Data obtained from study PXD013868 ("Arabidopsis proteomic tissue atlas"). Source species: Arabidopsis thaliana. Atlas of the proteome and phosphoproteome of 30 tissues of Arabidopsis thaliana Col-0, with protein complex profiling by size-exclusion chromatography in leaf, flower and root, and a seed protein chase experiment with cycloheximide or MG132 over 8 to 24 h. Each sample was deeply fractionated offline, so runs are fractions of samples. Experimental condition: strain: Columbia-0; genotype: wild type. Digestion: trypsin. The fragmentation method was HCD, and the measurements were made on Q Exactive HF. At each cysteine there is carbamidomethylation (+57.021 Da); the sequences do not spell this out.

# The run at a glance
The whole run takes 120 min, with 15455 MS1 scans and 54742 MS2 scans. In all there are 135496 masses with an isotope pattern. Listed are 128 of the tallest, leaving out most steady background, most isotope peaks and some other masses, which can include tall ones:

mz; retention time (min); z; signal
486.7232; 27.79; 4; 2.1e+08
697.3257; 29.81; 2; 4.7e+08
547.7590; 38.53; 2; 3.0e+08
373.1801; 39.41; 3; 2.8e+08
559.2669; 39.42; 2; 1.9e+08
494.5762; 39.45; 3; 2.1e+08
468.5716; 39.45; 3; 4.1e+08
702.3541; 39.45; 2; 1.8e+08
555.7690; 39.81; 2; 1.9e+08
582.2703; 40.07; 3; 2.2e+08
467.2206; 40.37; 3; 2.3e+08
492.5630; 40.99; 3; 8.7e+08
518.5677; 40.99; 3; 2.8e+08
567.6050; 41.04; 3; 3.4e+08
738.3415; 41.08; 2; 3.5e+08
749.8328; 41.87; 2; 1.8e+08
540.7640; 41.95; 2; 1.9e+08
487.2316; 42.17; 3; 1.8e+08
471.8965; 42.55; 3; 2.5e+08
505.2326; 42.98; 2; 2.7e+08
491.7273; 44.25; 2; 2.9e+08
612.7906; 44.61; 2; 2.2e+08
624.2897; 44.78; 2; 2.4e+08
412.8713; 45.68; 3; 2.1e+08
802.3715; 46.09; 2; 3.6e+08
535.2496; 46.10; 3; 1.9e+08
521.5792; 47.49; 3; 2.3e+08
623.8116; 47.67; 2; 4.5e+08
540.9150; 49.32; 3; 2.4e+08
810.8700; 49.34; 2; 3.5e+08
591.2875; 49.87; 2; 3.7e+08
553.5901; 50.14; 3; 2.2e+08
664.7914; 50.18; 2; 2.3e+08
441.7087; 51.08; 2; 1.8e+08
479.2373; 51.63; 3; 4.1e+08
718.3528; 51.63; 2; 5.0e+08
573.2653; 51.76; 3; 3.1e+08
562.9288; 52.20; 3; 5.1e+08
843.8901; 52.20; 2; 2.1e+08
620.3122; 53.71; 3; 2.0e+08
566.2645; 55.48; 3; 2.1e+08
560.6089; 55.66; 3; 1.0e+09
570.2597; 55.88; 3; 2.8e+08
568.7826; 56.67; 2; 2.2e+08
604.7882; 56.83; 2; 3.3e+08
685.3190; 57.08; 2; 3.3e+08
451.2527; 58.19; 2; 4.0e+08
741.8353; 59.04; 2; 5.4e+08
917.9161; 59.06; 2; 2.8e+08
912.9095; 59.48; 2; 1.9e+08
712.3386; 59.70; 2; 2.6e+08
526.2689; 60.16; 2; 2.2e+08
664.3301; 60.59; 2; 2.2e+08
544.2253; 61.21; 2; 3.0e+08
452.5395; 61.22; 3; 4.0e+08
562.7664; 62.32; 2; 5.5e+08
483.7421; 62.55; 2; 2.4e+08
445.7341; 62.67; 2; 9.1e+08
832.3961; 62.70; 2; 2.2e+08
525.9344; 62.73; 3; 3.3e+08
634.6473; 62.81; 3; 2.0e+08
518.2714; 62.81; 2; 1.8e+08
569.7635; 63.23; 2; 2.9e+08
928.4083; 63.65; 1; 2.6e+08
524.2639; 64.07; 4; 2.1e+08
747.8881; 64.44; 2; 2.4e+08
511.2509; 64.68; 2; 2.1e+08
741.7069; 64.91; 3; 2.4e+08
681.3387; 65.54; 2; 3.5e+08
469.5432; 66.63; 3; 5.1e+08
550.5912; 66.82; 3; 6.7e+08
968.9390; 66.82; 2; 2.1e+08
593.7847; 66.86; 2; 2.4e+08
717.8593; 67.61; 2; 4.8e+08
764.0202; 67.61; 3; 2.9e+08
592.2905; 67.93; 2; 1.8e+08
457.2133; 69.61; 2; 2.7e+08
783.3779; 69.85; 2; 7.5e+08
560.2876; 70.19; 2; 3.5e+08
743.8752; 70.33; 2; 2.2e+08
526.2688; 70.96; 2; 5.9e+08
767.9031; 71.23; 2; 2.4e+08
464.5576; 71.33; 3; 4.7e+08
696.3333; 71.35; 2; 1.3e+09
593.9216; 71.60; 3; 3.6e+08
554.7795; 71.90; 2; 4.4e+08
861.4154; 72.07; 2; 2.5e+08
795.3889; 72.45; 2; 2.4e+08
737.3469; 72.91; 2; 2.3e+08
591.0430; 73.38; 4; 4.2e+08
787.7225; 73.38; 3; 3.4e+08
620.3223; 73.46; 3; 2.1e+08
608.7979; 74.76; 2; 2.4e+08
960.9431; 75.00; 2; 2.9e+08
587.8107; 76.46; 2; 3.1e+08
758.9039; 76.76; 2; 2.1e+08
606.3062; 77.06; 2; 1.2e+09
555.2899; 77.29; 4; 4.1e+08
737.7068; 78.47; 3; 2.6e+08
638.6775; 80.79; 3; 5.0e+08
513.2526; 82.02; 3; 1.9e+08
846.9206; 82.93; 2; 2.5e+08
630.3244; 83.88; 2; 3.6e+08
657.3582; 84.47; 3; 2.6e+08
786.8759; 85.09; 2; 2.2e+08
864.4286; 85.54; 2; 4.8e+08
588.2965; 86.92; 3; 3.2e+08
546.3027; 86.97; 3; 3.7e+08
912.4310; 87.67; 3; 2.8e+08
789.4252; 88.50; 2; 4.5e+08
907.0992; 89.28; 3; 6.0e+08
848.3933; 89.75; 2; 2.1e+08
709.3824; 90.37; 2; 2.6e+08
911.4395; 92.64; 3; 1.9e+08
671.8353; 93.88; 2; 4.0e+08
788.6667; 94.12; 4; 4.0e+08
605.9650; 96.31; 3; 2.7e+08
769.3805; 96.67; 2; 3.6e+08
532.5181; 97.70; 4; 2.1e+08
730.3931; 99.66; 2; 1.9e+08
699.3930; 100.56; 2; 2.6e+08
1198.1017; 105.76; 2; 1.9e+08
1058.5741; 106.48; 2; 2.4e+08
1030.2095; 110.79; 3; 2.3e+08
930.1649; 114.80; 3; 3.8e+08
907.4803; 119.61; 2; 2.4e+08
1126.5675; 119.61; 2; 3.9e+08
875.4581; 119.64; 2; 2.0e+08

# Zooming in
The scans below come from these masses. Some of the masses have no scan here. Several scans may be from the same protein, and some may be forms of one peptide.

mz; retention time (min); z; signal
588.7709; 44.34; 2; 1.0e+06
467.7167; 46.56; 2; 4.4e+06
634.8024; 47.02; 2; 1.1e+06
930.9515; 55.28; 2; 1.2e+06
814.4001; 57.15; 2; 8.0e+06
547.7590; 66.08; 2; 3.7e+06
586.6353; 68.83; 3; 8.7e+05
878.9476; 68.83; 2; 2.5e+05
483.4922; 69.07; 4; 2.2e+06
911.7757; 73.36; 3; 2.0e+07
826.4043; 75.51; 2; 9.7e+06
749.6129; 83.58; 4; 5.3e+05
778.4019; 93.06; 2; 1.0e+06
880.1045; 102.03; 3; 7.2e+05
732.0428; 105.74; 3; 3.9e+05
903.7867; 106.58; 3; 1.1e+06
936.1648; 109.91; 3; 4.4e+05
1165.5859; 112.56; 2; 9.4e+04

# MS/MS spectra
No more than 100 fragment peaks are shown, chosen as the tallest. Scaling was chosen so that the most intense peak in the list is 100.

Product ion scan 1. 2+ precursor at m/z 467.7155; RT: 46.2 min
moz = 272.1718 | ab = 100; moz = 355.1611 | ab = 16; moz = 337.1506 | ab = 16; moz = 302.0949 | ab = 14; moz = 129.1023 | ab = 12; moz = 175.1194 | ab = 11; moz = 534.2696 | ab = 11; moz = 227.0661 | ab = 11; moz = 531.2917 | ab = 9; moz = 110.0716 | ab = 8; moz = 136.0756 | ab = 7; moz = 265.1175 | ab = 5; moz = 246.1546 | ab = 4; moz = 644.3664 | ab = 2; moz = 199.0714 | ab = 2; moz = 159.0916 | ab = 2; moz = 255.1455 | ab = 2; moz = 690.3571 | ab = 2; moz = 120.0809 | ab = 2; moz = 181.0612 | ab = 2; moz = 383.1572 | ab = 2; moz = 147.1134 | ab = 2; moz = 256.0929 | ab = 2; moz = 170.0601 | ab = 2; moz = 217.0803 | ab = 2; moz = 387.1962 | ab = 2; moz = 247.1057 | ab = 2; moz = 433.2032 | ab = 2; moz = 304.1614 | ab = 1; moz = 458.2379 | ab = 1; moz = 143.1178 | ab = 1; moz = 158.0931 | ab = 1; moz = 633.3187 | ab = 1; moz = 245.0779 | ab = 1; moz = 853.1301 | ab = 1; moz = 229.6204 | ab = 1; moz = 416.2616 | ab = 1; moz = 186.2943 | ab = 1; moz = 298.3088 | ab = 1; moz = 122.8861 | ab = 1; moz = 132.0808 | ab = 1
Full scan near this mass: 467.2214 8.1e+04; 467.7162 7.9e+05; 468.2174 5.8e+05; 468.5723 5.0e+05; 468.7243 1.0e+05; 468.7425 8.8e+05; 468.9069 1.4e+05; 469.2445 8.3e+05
Assigned peaks: 175.1194 is y1 +R | 272.1718 is y2 +P | 387.1962 is y3 +D | 534.2696 is y4 +F | 690.3571 is y6 +GV | 245.0779 is b2 +ED | 302.0949 is b3 +G | 158.0931 is y1-17 | 255.1455 is y2-17 | 227.0661 is b2-18 | 383.1572 is b4-18 | 217.0803 is a2 | 120.0809 is imm(F)
Possible identities:
  EDGVFDPR: confident
Source protein: PLAC8 family protein (AN1_LOCUS12417, A0A5S9XAY0)

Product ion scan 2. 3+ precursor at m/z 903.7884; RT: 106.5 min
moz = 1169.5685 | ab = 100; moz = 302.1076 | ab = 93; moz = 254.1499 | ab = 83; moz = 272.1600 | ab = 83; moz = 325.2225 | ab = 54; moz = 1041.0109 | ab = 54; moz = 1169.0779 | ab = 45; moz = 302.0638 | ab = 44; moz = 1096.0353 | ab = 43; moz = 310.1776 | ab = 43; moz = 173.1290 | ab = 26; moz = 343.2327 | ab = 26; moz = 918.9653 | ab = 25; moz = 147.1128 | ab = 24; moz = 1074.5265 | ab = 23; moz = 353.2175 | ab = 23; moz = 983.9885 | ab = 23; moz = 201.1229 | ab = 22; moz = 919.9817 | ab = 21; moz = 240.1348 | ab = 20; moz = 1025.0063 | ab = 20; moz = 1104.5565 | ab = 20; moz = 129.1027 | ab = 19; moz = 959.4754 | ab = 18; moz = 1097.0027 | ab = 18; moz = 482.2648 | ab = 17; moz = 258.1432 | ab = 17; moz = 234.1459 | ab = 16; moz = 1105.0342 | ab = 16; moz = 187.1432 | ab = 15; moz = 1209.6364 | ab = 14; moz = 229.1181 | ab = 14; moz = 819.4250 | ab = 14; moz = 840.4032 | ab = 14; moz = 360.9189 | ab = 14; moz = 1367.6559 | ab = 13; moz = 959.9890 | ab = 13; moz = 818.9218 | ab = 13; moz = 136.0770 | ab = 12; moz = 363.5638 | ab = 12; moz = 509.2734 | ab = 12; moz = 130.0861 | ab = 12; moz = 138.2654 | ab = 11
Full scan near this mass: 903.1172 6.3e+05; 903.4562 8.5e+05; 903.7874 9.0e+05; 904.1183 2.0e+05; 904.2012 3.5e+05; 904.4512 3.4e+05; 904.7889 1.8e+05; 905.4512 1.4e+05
Assigned peaks: 147.1128 is y1 +K | 234.1459 is y2 +S | 1209.6364 is y10 | 819.4250 is y13^2+ +IEW | 983.9885 is y16^2+ +EAE | 1041.0109 is y17^2+ +N | 1105.0342 is y18^2+ +Q | 1169.5685 is y19^2+ +E | 272.1600 is b3 +LGT | 129.1027 is y1-18 | 130.0861 is y1-17 | 1096.0353 is y18-18^2+ | 254.1499 is b3-18 | 353.2175 is b4-18 | 482.2648 is b5-18 | 173.1290 is internal-TV-28 | 201.1229 is internal-TV | 229.1181 is internal-VE | 136.0770 is imm(Y)
Possible identities:
  LGTVEQNEAEIEWVIRPYMN[Deamidated]TSK isolated at M+1: leaning
  LGTVEQNEAEIEWVIRPYMNTSK isolated at M+2: doubtful
  LGTVEQN[Deamidated]EAEIEWVIRPYMNTSK isolated at M+1: doubtful
Source protein: hypothetical protein (AT9943_LOCUS4530, A0A7G2E270)

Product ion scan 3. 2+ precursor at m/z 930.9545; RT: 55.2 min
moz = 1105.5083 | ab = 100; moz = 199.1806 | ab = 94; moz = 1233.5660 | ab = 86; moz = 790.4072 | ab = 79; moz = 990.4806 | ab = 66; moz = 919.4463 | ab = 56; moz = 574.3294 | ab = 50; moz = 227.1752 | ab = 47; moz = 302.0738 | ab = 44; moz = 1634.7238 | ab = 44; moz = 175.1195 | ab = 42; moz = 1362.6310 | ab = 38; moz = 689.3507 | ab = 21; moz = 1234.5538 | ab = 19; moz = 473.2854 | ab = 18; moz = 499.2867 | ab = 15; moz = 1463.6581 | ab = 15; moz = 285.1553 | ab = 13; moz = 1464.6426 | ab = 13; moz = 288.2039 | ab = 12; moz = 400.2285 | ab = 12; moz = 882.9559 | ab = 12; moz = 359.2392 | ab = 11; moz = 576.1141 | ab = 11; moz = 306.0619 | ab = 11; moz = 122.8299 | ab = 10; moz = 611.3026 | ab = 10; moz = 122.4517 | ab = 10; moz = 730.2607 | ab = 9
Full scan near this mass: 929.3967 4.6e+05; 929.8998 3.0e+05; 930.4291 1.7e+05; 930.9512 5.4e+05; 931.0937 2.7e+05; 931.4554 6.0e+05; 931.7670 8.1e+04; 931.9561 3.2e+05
Assigned peaks: 175.1195 is y1 +R | 288.2039 is y2 +L | 359.2392 is y3 +A | 473.2854 is y4 +N | 574.3294 is y5 +T | 689.3507 is y6 +D | 790.4072 is y7 +T | 919.4463 is y8 +E | 990.4806 is y9 +A | 1105.5083 is y10 +D | 1233.5660 is y11 +Q | 1463.6581 is y13 +TE | 1634.7238 is y15 +GN | 227.1752 is b2 +II | 499.2867 is b5 +GNT | 611.3026 is b6-17 | 199.1806 is a2 | 285.1553 is internal-IGN
Possible identities:
  IIGNTEQDAETDTNALR: confident
Source protein: RING/U-box superfamily protein (At5g01960, Q8L610)

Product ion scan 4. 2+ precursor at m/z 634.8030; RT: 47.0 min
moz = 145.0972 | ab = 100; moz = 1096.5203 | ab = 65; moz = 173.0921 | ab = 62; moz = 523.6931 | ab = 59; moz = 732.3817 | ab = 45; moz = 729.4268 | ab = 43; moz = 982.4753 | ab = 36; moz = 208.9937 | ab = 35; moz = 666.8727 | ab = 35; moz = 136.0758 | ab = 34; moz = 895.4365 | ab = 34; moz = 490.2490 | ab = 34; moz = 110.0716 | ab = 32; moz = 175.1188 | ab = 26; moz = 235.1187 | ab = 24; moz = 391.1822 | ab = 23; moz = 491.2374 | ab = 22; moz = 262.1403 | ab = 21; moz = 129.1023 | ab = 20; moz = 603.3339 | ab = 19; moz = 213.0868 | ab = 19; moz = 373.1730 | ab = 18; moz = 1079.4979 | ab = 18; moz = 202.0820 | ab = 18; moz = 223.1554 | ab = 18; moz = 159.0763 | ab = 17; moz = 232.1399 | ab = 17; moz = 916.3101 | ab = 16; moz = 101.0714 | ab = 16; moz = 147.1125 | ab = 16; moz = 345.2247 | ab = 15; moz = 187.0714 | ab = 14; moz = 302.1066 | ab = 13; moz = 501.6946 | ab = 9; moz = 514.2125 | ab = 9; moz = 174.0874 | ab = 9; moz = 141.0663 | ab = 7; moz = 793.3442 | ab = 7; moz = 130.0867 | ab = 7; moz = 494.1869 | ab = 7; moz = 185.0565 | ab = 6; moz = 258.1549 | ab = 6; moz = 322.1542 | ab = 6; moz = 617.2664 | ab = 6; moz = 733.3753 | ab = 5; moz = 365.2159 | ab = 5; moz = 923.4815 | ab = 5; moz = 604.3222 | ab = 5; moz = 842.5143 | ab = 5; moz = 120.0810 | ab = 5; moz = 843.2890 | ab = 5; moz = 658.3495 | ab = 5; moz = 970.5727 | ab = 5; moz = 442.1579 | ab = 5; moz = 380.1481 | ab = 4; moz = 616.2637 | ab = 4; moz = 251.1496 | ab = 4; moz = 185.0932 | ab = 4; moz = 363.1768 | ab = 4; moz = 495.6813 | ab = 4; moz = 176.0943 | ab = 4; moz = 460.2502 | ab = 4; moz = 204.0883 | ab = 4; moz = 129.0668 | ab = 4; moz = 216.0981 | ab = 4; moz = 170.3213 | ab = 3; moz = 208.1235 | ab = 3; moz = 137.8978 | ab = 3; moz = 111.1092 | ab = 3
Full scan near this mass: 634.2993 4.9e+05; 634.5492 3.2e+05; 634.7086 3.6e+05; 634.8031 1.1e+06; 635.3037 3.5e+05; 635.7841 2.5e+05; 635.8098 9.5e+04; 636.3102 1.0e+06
Assigned peaks: 147.1125 is y1 +K | 262.1403 is y2 +D | 391.1822 is y3 +E | 490.2490 is y4 +V | 603.3339 is y5 +I | 732.3817 is y6 +E | 895.4365 is y7 +Y | 982.4753 is y8 +S | 1096.5203 is y9 +N | 173.0921 is b2 +TA | 129.1023 is y1-18 | 130.0867 is y1-17 | 373.1730 is y3-18 | 1079.4979 is y9-17 | 145.0972 is a2 | 174.0874 is internal-NS-28 | 202.0820 is internal-NS | 380.1481 is internal-SYE | 494.1869 is internal-NSYE | 136.0758 is imm(Y)
Possible identities:
  TANSYEIVEDK: confident
Source protein: PLAC8 family protein (AN1_LOCUS12417, A0A5S9XAY0)

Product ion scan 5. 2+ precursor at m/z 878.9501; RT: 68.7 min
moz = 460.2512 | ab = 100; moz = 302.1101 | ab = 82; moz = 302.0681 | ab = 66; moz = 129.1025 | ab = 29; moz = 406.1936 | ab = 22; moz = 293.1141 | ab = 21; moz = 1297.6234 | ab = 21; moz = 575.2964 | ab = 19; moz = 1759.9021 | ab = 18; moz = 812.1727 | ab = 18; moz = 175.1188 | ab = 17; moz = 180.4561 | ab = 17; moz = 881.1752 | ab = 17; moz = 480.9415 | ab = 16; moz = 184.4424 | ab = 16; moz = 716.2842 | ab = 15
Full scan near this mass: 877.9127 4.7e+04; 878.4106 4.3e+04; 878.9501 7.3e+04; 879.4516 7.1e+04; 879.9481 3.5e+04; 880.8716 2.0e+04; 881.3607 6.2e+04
Assigned peaks: 175.1188 is y1 +R | 460.2512 is y4 +PST | 293.1141 is b2 +EY | 406.1936 is b3 +L | 1297.6234 is b11
Possible identities:
  EYLVEIQGHIDPSTR: leaning
Source protein: Gb|AAF63134.1 (Q9LVL6), if the peptide is right

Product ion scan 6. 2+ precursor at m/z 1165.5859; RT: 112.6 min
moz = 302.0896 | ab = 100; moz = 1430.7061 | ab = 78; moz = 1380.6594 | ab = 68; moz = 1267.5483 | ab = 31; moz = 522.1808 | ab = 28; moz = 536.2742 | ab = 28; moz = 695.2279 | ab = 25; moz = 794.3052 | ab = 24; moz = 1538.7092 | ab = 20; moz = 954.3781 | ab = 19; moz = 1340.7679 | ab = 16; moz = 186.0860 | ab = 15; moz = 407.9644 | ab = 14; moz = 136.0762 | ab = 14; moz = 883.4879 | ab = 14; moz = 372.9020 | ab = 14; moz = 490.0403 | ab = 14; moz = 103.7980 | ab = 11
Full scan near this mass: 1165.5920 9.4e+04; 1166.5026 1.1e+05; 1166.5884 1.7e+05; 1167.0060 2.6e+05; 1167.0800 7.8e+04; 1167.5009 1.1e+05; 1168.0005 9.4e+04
Assigned peaks: no ion series assigned
Possible identities: no reliable match

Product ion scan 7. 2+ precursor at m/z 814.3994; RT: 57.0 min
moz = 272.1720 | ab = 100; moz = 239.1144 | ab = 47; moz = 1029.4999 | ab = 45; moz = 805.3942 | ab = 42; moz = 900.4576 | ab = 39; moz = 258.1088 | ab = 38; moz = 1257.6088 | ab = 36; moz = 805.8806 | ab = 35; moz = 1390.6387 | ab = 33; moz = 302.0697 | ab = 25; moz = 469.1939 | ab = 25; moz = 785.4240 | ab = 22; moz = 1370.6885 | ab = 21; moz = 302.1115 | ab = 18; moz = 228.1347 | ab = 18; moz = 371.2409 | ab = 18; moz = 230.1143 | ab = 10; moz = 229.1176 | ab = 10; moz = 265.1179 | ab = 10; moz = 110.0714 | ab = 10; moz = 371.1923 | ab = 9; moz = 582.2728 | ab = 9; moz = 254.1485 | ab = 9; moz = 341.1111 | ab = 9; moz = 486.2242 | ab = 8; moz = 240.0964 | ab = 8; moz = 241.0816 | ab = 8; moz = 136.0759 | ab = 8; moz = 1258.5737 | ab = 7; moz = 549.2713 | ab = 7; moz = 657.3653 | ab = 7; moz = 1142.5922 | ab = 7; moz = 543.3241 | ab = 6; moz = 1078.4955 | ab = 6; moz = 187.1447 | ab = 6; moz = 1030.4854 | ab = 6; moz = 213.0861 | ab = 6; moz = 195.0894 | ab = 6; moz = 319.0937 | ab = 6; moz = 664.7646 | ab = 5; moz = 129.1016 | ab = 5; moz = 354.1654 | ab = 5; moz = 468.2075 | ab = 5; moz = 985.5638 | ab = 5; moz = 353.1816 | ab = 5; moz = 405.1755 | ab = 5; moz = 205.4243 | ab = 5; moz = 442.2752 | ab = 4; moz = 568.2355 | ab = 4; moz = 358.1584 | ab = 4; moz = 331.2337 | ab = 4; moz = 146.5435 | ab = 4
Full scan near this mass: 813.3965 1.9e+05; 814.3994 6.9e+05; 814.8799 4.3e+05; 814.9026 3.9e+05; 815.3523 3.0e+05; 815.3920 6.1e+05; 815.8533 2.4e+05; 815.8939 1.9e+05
Assigned peaks: 272.1720 is y2 +PR | 371.2409 is y3 +V | 442.2752 is y4 +A | 543.3241 is y5 +T | 657.3653 is y6 +N | 785.4240 is y7 +Q | 900.4576 is y8 +D | 1029.4999 is y9 +E | 1142.5922 is y10 +L | 1257.6088 is y11 +D | 1370.6885 is y12 +I | 258.1088 is b2 +QE | 371.1923 is b3 +I | 486.2242 is b4 +D | 240.0964 is b2-18 | 241.0816 is b2-17 | 353.1816 is b3-18 | 354.1654 is b3-17 | 468.2075 is b4-18 | 469.1939 is b4-17 | 582.2728 is b5-17 | 230.1143 is a2 | 805.3942 is p-18^2+ | 805.8806 is p-17^2+ | 229.1176 is internal-ID | 358.1584 is internal-EID
Possible identities:
  QEIDLEDQNTAVPR: confident
Source protein: hypothetical protein (AT9943_LOCUS4530, A0A7G2E270)

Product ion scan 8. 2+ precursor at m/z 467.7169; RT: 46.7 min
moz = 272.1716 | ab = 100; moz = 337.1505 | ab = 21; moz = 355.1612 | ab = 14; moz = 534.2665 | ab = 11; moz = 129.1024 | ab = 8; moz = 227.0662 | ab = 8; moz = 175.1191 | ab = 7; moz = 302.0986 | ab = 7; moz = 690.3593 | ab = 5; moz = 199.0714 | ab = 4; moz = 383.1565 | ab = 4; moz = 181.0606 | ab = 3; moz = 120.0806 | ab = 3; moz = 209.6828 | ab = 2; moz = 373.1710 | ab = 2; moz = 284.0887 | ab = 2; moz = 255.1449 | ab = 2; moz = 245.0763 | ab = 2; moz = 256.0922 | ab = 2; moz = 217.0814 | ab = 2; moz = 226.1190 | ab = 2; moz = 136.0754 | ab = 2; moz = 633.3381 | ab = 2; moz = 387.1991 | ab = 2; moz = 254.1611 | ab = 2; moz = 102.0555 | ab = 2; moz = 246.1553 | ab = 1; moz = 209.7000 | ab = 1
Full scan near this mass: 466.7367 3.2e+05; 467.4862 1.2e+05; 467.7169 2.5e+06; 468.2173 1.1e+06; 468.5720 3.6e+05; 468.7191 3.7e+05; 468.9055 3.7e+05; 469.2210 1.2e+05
The same precursor as scan 1. The peaks in common include scan 1's b2, b3, y1, y2, y3, y4 and y6.
Assigned peaks: 175.1191 is y1 +R | 272.1716 is y2 +P | 387.1991 is y3 +D | 534.2665 is y4 +F | 633.3381 is y5 +V | 690.3593 is y6 +G | 245.0763 is b2 +ED | 302.0986 is b3 +G | 254.1611 is y2-18 | 255.1449 is y2-17 | 227.0662 is b2-18 | 284.0887 is b3-18 | 383.1565 is b4-18 | 102.0555 is a1 | 217.0814 is a2 | 120.0806 is imm(F)
Possible identities:
  EDGVFDPR: confident
Source protein: PLAC8 family protein (AN1_LOCUS12417, A0A5S9XAY0)

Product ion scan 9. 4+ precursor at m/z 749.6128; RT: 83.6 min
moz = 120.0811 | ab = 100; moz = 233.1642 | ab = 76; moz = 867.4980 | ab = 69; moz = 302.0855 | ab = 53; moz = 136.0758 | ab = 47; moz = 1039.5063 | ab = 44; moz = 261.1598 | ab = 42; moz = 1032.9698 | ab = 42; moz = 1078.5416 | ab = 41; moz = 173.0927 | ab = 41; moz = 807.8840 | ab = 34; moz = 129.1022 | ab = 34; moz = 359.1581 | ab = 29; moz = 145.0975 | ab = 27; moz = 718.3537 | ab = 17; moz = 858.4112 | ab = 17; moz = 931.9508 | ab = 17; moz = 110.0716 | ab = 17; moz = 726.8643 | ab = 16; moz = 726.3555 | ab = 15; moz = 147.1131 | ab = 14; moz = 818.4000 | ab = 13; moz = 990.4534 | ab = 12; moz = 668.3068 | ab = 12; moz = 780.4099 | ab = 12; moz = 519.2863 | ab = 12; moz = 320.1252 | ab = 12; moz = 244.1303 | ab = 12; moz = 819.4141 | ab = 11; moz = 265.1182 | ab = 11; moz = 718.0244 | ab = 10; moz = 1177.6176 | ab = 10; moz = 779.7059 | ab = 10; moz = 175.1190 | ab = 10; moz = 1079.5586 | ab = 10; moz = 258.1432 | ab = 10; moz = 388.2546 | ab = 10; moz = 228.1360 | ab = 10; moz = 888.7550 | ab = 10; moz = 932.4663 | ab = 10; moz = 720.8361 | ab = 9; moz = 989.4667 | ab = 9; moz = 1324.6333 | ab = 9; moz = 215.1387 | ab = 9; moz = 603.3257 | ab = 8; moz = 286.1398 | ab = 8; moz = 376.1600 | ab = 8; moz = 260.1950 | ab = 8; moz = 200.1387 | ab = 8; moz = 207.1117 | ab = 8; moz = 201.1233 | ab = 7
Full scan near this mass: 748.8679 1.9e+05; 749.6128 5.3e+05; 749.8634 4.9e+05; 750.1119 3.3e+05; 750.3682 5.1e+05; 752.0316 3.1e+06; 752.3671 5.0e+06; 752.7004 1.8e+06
Assigned peaks: 147.1131 is y1 +K | 726.3555 is y13^2+ | 807.8840 is y14^2+ +Y | 858.4112 is y15^2+ +T | 931.9508 is y16^2+ +F | 989.4667 is y17^2+ +D | 1032.9698 is y18^2+ +S | 261.1598 is b2 +FI | 818.4000 is b8 | 129.1022 is y1-18 | 233.1642 is a2 | 200.1387 is internal-NI-28 | 201.1233 is internal-IS | 228.1360 is internal-NI | 258.1432 is internal-LGS | 265.1182 is internal-TY | 110.0716 is imm(H) | 120.0811 is imm(F) | 136.0758 is imm(Y)
Possible identities:
  FILGSGENISDFTYSENVSHAHICAVK: fairly confident
Source protein: Reticulon-like protein (AT9943_LOCUS9324, A0A7G2EH36)

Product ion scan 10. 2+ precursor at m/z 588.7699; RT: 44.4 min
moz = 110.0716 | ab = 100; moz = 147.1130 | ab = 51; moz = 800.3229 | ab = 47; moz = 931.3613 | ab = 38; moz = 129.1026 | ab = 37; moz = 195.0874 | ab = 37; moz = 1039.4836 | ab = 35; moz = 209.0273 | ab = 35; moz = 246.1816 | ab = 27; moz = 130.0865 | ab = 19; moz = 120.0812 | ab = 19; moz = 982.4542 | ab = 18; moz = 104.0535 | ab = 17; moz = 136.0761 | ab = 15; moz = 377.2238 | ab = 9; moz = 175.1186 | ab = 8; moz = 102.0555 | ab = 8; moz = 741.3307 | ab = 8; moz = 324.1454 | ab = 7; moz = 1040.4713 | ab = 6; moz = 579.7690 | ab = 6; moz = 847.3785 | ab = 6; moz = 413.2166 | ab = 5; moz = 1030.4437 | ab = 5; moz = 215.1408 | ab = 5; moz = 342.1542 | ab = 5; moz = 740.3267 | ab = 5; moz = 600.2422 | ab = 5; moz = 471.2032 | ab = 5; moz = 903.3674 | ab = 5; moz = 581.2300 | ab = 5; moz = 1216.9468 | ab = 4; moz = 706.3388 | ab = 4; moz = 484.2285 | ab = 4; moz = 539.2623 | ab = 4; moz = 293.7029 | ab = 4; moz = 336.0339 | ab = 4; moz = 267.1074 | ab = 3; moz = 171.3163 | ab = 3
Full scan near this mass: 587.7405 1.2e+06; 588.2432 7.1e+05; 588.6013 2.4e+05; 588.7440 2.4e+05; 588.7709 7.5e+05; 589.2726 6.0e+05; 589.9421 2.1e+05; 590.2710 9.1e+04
Assigned peaks: 147.1130 is y1 +K | 246.1816 is y2 +V | 377.2238 is y3 +M | 706.3388 is y6 +EAE | 982.4542 is y8 +FE | 1039.4836 is y9 +G | 195.0874 is b2 +HG | 342.1542 is b3 +F | 471.2032 is b4 +E | 600.2422 is b5 +E | 800.3229 is b7 +AE | 931.3613 is b8 +M | 1030.4437 is b9 +V | 129.1026 is y1-18 | 130.0865 is y1-17 | 324.1454 is b3-18 | 903.3674 is a8 | 579.7690 is p-18^2+ | 102.0555 is imm(E) | 104.0535 is imm(M) | 110.0716 is imm(H) | 120.0812 is imm(F)
Possible identities:
  HGFEEAEMVK: confident
Source protein: Protein WVD2-like 7 (WDL7, Q67Y69)

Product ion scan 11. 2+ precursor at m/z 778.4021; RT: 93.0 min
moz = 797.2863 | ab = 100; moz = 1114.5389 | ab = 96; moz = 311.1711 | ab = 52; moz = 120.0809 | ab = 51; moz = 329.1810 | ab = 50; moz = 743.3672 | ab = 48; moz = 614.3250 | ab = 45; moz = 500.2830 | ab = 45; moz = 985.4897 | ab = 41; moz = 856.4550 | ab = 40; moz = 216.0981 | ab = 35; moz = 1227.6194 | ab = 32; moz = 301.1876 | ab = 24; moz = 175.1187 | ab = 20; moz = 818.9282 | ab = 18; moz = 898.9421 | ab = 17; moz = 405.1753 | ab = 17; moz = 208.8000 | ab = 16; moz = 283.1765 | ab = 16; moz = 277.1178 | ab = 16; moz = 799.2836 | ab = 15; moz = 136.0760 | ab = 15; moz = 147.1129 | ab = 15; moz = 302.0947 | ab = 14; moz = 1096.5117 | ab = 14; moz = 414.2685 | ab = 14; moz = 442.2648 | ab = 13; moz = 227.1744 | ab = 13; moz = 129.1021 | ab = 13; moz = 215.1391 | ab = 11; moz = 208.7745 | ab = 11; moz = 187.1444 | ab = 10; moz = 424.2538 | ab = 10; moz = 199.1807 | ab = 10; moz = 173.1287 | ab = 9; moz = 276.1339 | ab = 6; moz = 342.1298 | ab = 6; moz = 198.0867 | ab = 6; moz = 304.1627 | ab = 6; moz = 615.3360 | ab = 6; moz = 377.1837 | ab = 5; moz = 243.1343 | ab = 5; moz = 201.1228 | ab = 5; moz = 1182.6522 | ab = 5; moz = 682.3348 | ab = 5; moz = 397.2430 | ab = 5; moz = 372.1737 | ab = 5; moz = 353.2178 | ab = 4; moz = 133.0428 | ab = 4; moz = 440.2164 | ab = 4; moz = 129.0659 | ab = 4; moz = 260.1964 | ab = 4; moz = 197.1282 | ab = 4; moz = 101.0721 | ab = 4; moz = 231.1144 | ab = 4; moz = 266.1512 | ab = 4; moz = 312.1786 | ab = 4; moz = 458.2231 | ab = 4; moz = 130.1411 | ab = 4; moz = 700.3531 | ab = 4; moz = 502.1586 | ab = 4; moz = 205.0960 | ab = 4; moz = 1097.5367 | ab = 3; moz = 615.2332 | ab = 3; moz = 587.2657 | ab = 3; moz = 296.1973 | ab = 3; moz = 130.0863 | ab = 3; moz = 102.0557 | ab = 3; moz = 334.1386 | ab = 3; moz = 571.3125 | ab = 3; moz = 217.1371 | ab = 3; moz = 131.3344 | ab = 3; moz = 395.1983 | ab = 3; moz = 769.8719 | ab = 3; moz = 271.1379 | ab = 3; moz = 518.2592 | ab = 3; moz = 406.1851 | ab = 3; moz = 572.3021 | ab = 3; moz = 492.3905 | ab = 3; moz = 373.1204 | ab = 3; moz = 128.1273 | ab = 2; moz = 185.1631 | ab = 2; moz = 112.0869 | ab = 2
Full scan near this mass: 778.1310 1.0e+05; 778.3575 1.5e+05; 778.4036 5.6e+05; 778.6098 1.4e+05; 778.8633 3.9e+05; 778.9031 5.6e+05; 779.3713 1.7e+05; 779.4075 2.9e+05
Assigned peaks: 175.1187 is y1 +R | 304.1627 is y2 +E | 500.2830 is y4 +PV | 614.3250 is y5 +N | 743.3672 is y6 +E | 856.4550 is y7 +L | 985.4897 is y8 +E | 1114.5389 is y9 +E | 1227.6194 is y10 +I | 129.0659 is b2 +GA | 216.0981 is b3 +S | 329.1810 is b4 +L | 442.2648 is b5 +I | 571.3125 is b6 +E | 700.3531 is b7 +E | 198.0867 is b3-18 | 311.1711 is b4-18 | 424.2538 is b5-18 | 682.3348 is b7-18 | 101.0721 is a2 | 301.1876 is a4 | 414.2685 is a5 | 173.1287 is internal-SL-28 | 197.1282 is internal-PV | 199.1807 is internal-LI-28 | 201.1228 is internal-SL | 215.1391 is internal-IE-28 | 227.1744 is internal-LI | 243.1343 is internal-IE | 372.1737 is internal-IEE | 440.2164 is internal-ENPV | 102.0557 is imm(E) | 112.0869 is imm(R-17)
Possible identities:
  GASLIEELENPVER: confident
Source protein: DNA-directed RNA polymerase (AT9943_LOCUS7537, A0A7G2E8K7)

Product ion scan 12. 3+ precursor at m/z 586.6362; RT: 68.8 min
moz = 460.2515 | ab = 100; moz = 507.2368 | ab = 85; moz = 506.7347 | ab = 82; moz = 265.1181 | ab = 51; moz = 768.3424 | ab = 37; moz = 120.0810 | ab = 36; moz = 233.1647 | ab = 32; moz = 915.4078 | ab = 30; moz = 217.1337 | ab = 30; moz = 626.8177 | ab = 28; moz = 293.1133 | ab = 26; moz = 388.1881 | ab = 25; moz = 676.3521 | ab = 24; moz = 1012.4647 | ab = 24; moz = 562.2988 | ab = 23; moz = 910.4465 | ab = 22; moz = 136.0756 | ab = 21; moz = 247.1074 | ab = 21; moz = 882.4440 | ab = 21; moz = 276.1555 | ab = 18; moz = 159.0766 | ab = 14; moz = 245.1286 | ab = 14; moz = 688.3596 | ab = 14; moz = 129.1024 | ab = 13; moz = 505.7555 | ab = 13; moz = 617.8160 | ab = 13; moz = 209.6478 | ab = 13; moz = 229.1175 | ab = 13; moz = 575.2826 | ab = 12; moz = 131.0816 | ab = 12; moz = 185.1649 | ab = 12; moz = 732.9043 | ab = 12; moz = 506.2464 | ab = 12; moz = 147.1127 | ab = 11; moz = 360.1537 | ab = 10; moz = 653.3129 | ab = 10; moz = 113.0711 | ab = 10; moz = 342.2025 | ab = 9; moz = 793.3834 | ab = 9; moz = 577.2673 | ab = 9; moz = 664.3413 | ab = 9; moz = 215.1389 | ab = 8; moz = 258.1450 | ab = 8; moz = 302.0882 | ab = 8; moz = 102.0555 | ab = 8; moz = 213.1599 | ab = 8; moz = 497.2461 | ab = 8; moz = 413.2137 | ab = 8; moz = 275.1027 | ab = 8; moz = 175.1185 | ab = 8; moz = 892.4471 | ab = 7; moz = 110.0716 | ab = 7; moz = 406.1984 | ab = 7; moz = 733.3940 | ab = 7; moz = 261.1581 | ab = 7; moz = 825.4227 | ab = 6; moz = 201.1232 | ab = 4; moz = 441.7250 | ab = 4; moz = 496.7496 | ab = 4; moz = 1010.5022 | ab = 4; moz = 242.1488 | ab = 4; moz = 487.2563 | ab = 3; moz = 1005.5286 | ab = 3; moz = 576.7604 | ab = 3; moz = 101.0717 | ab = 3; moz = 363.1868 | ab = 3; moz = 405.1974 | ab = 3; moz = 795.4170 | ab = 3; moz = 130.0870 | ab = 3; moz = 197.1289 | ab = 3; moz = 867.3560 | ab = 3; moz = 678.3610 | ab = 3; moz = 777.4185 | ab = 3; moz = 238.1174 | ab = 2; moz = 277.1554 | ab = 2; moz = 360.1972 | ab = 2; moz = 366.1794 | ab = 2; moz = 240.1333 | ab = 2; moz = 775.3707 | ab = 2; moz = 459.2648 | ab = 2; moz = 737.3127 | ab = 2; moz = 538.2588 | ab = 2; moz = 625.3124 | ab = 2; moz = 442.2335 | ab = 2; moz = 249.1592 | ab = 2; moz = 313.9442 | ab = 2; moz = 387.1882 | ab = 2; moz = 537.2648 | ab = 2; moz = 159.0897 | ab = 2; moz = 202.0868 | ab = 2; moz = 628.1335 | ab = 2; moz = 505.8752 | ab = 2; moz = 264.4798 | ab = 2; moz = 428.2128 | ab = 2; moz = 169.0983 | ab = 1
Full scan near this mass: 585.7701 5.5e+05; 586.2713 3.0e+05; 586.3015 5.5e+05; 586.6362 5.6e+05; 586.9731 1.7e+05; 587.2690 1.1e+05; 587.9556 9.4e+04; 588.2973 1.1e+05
Assigned peaks: 175.1185 is y1 +R | 460.2515 is y4 +PST | 575.2826 is y5 +D | 688.3596 is y6 +I | 825.4227 is y7 +H | 413.2137 is y7^2+ | 882.4440 is y8 +G | 441.7250 is y8^2+ | 1010.5022 is y9 +Q | 505.7555 is y9^2+ | 562.2988 is y10^2+ +I | 626.8177 is y11^2+ +E | 676.3521 is y12^2+ +V | 293.1133 is b2 +EY | 406.1984 is b3 +L | 496.7496 is y9-18^2+ | 497.2461 is y9-17^2+ | 617.8160 is y11-18^2+ | 275.1027 is b2-18 | 388.1881 is b3-18 | 487.2563 is b4-18 | 102.0555 is a1 | 265.1181 is a2 | 342.2025 is internal-LVE | 366.1794 is internal-HID | 428.2128 is internal-EIQG | 101.0717 is imm(Q) | 110.0716 is imm(H) | 136.0756 is imm(Y)
Possible identities:
  EYLVEIQGHIDPSTR isolated at M+1: confident
Source protein: Gb|AAF63134.1 (Q9LVL6)

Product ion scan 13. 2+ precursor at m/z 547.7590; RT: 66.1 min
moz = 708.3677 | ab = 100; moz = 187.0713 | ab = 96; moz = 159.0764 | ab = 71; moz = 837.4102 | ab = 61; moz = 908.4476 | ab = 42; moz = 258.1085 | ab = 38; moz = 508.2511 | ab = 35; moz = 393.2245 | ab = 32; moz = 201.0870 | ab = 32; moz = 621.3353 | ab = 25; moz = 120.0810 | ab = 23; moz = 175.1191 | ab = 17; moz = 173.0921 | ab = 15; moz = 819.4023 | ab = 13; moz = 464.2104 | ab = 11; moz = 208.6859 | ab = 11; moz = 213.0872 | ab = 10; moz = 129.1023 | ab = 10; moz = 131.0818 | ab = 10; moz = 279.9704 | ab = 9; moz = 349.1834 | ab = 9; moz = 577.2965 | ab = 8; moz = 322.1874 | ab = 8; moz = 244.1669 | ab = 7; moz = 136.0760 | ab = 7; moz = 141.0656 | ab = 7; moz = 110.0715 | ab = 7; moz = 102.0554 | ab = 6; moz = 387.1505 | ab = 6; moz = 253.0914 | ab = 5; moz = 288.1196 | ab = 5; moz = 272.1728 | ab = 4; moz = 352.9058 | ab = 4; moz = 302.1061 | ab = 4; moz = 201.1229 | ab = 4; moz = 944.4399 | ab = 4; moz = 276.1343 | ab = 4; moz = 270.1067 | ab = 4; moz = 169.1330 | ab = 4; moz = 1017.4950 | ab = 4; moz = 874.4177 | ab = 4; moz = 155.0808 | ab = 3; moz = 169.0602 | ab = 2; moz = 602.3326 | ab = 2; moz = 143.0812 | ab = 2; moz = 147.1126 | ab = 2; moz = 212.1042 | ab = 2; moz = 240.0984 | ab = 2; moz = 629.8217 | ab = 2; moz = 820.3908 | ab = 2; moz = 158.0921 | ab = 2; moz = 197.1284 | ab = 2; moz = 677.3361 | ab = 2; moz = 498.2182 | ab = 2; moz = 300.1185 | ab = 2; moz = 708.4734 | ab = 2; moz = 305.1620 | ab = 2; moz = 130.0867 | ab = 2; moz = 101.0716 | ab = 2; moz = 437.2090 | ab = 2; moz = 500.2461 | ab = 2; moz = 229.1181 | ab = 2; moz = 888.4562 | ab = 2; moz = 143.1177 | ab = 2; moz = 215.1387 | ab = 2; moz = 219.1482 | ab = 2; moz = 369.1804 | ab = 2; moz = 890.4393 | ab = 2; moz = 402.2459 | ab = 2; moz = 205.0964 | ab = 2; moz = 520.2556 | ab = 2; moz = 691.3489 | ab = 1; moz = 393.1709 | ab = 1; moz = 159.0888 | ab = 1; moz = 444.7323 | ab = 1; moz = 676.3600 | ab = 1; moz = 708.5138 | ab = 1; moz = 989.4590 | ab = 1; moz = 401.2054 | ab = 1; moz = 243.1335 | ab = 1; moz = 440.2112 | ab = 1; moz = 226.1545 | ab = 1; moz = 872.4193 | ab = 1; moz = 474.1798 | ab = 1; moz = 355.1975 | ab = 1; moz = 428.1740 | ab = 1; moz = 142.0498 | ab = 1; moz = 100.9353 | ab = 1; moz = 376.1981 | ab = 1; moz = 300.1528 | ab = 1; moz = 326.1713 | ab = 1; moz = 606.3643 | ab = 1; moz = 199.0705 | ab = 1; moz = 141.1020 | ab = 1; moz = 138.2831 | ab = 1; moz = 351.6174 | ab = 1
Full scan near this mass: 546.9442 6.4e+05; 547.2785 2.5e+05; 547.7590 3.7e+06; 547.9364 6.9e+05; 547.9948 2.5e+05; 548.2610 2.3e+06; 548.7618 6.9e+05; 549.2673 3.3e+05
Assigned peaks: 175.1191 is y1 +R | 322.1874 is y2 +F | 393.2245 is y3 +A | 508.2511 is y4 +D | 621.3353 is y5 +L | 708.3677 is y6 +S | 837.4102 is y7 +E | 908.4476 is y8 +A | 187.0713 is b2 +DA | 258.1085 is b3 +A | 387.1505 is b4 +E | 474.1798 is b5 +S | 158.0921 is y1-17 | 305.1620 is y2-17 | 376.1981 is y3-17 | 819.4023 is y7-18 | 820.3908 is y7-17 | 890.4393 is y8-18 | 169.0602 is b2-18 | 240.0984 is b3-18 | 159.0764 is a2 | 143.0812 is internal-AA | 173.0921 is internal-AE-28 | 201.0870 is internal-AE | 201.1229 is internal-SL | 229.1181 is internal-LD | 270.1067 is internal-AES-18 | 288.1196 is internal-AES | 300.1528 is internal-LDA | 401.2054 is internal-AESL | 102.0554 is imm(E) | 120.0810 is imm(F)
Possible identities:
  DAAESLDAFR: confident
Source protein: tRNA (guanine(37)-N(1))-methyltransferase 2 (At4g27340, Q6NQ64)
Probably co-isolated: EGELHPVEAVIDSSR [z=3] - 349.1834 is y3 | 464.2104 is y4 | 577.2965 is y5 | 676.3600 is y6

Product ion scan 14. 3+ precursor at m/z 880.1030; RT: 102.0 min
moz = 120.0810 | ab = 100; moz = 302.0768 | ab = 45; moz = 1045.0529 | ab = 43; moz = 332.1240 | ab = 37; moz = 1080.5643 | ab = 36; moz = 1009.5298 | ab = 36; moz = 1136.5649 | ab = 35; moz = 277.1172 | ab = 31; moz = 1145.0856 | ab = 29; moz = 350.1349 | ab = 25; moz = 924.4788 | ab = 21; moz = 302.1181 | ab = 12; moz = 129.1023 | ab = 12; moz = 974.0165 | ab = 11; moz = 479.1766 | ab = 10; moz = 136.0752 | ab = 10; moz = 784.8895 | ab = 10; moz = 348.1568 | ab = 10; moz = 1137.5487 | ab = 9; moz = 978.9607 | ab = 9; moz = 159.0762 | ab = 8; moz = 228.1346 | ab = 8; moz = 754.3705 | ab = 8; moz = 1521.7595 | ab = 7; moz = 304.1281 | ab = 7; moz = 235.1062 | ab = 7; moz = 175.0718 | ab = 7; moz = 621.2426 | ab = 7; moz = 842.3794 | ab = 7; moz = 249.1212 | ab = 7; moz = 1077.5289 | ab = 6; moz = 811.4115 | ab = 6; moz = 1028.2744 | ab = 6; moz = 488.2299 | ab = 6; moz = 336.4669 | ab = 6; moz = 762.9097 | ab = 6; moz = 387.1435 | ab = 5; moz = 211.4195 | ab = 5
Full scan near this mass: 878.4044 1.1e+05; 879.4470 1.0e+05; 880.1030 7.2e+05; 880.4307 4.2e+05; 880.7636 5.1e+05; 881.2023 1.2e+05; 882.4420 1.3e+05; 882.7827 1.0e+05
Assigned peaks: 754.3705 is y6 | 1136.5649 is y10 | 1521.7595 is y14 | 924.4788 is y17^2+ +NLV | 974.0165 is y18^2+ +V | 1009.5298 is y19^2+ +A | 1045.0529 is y20^2+ +A | 1080.5643 is y21^2+ +A | 1145.0856 is y22^2+ +E | 350.1349 is b3 +DSF | 479.1766 is b4 +E | 621.2426 is b6 +AA | 332.1240 is b3-18 | 175.0718 is a2 | 228.1346 is internal-NL | 235.1062 is internal-SF | 249.1212 is internal-FE-28 | 277.1172 is internal-FE | 348.1568 is internal-FEA | 120.0810 is imm(F) | 136.0752 is imm(Y)
Possible identities:
  DSFEAAAVNLVAGEKPADVYSEISR: fairly confident
Source protein: DNA-directed RNA polymerase (AT9943_LOCUS7537, A0A7G2E8K7)

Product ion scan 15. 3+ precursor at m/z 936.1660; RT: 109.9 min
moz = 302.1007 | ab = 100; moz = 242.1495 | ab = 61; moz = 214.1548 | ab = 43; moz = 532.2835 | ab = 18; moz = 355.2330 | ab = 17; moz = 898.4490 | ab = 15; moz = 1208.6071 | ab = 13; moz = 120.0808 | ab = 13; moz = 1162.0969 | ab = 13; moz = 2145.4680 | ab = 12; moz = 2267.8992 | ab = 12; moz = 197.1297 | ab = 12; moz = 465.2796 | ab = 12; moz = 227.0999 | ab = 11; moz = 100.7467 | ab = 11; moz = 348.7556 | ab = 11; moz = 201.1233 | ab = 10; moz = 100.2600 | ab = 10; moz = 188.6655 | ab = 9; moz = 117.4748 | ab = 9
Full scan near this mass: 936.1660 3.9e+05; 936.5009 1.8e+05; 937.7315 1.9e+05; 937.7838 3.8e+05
Assigned peaks: 898.4490 is y8 | 1162.0969 is y21^2+ | 242.1495 is b2 +QI | 355.2330 is b3 +L | 465.2796 is b4-18 | 214.1548 is a2
Possible identities:
  QILQPTDVTLLSEIDLQGVSWHQGK isolated at M+1: tentative
Source protein: Aladin (AAAS, Q8GWR1), if the peptide is right

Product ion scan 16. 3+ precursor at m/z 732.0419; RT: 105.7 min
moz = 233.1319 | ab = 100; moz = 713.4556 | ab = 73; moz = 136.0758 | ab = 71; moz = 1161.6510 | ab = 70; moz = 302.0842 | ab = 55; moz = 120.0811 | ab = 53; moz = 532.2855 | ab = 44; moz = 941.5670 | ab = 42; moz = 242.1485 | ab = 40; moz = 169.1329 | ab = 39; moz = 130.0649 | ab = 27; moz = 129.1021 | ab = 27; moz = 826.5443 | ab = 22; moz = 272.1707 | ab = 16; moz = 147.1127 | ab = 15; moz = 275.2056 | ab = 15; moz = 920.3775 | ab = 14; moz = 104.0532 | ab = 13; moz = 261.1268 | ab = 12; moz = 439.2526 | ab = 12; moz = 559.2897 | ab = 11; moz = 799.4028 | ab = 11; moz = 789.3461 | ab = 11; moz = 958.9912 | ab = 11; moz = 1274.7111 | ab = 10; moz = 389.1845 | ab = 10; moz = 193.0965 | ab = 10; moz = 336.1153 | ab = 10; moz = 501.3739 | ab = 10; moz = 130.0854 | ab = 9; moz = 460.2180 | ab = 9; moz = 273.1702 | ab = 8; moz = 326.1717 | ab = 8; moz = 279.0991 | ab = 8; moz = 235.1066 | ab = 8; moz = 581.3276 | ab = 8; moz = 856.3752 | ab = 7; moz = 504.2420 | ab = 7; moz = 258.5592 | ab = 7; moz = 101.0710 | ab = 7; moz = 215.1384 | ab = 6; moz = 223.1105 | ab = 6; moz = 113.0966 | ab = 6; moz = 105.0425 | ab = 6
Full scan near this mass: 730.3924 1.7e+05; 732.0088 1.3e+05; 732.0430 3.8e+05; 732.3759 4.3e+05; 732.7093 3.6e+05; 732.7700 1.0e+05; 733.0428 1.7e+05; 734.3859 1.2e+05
Assigned peaks: 147.1127 is y1 +K | 275.2056 is y2 +K | 501.3739 is y4 +LL | 713.4556 is y6 +PD | 826.5443 is y7 +I | 941.5670 is y8 +D | 1161.6510 is y10 +GY | 581.3276 is y10^2+ | 261.1268 is b2 +M[Oxidation]I | 389.1845 is b3 +Q | 460.2180 is b4 +A | 559.2897 is b5 +V | 789.3461 is b7 +DD | 920.3775 is b8 +M | 129.1021 is y1-18 | 130.0854 is y1-17 | 958.9912 is y17-17^2+ | 233.1319 is a2 | 242.1485 is internal-IQ | 279.0991 is internal-YD | 326.1717 is internal-DIP | 439.2526 is internal-IPDL | 101.0710 is imm(Q) | 104.0532 is imm(M) | 136.0758 is imm(Y)
Possible identities:
  M[Oxidation]IQAVDDMLGYDIPDLLKK: confident
Source protein: EH domain-containing protein 2 (EHD2, B3LF48)

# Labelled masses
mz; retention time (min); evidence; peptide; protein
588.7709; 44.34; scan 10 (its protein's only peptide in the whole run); HGFEEAEMVK; WDL7 (rests on one peptide)
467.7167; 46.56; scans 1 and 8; EDGVFDPR; PLAC8 family protein (A0A5S9XAY0)
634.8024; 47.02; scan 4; TANSYEIVEDK; PLAC8 family protein (A0A5S9XAY0)
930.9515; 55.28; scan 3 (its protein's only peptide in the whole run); IIGNTEQDAETDTNALR; RING/U-box superfamily protein (Q8L610) (rests on one peptide)
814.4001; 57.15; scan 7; QEIDLEDQNTAVPR; hypothetical protein (A0A7G2E270)
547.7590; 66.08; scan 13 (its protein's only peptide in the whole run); DAAESLDAFR; At4g27340 (rests on one peptide)
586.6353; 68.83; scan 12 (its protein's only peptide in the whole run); EYLVEIQGHIDPSTR isolated at M+1; Gb|AAF63134.1 (Q9LVL6) (rests on one peptide)
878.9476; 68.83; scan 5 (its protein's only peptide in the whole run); EYLVEIQGHIDPSTR (uncertain); Gb|AAF63134.1 (Q9LVL6), if the peptide is right (rests on one peptide)
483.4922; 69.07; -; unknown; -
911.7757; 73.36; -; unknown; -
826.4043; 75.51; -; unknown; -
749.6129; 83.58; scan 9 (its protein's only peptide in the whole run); FILGSGENISDFTYSENVSHAHICAVK; Reticulon-like protein (A0A7G2EH36) (rests on one peptide)
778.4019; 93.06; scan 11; GASLIEELENPVER; DNA-directed RNA polymerase (A0A7G2E8K7)
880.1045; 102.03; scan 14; DSFEAAAVNLVAGEKPADVYSEISR; DNA-directed RNA polymerase (A0A7G2E8K7)
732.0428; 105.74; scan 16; M[Oxidation]IQAVDDMLGYDIPDLLKK; EHD2
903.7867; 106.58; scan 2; LGTVEQNEAEIEWVIRPYMN[Deamidated]TSK isolated at M+1 (uncertain); hypothetical protein (A0A7G2E270)
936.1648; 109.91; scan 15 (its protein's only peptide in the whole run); QILQPTDVTLLSEIDLQGVSWHQGK isolated at M+1 (uncertain); AAAS, if the peptide is right (rests on one peptide)
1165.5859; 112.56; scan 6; unknown; -

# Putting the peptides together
- Scans 1, 4 and 8: 2 peptides of PLAC8 family protein (AN1_LOCUS12417, A0A5S9XAY0). These scans cover residues 467-477 and 499-506 of its 563 residues.
- Scans 2 and 7: 2 peptides of hypothetical protein (AT9943_LOCUS4530, A0A7G2E270). These scans cover residues 55-68 and 272-294 of its 301 residues.
- Scans 11 and 14: 2 peptides of DNA-directed RNA polymerase (AT9943_LOCUS7537, A0A7G2E8K7). These scans cover residues 100-113 and 708-732 of its 1191 residues.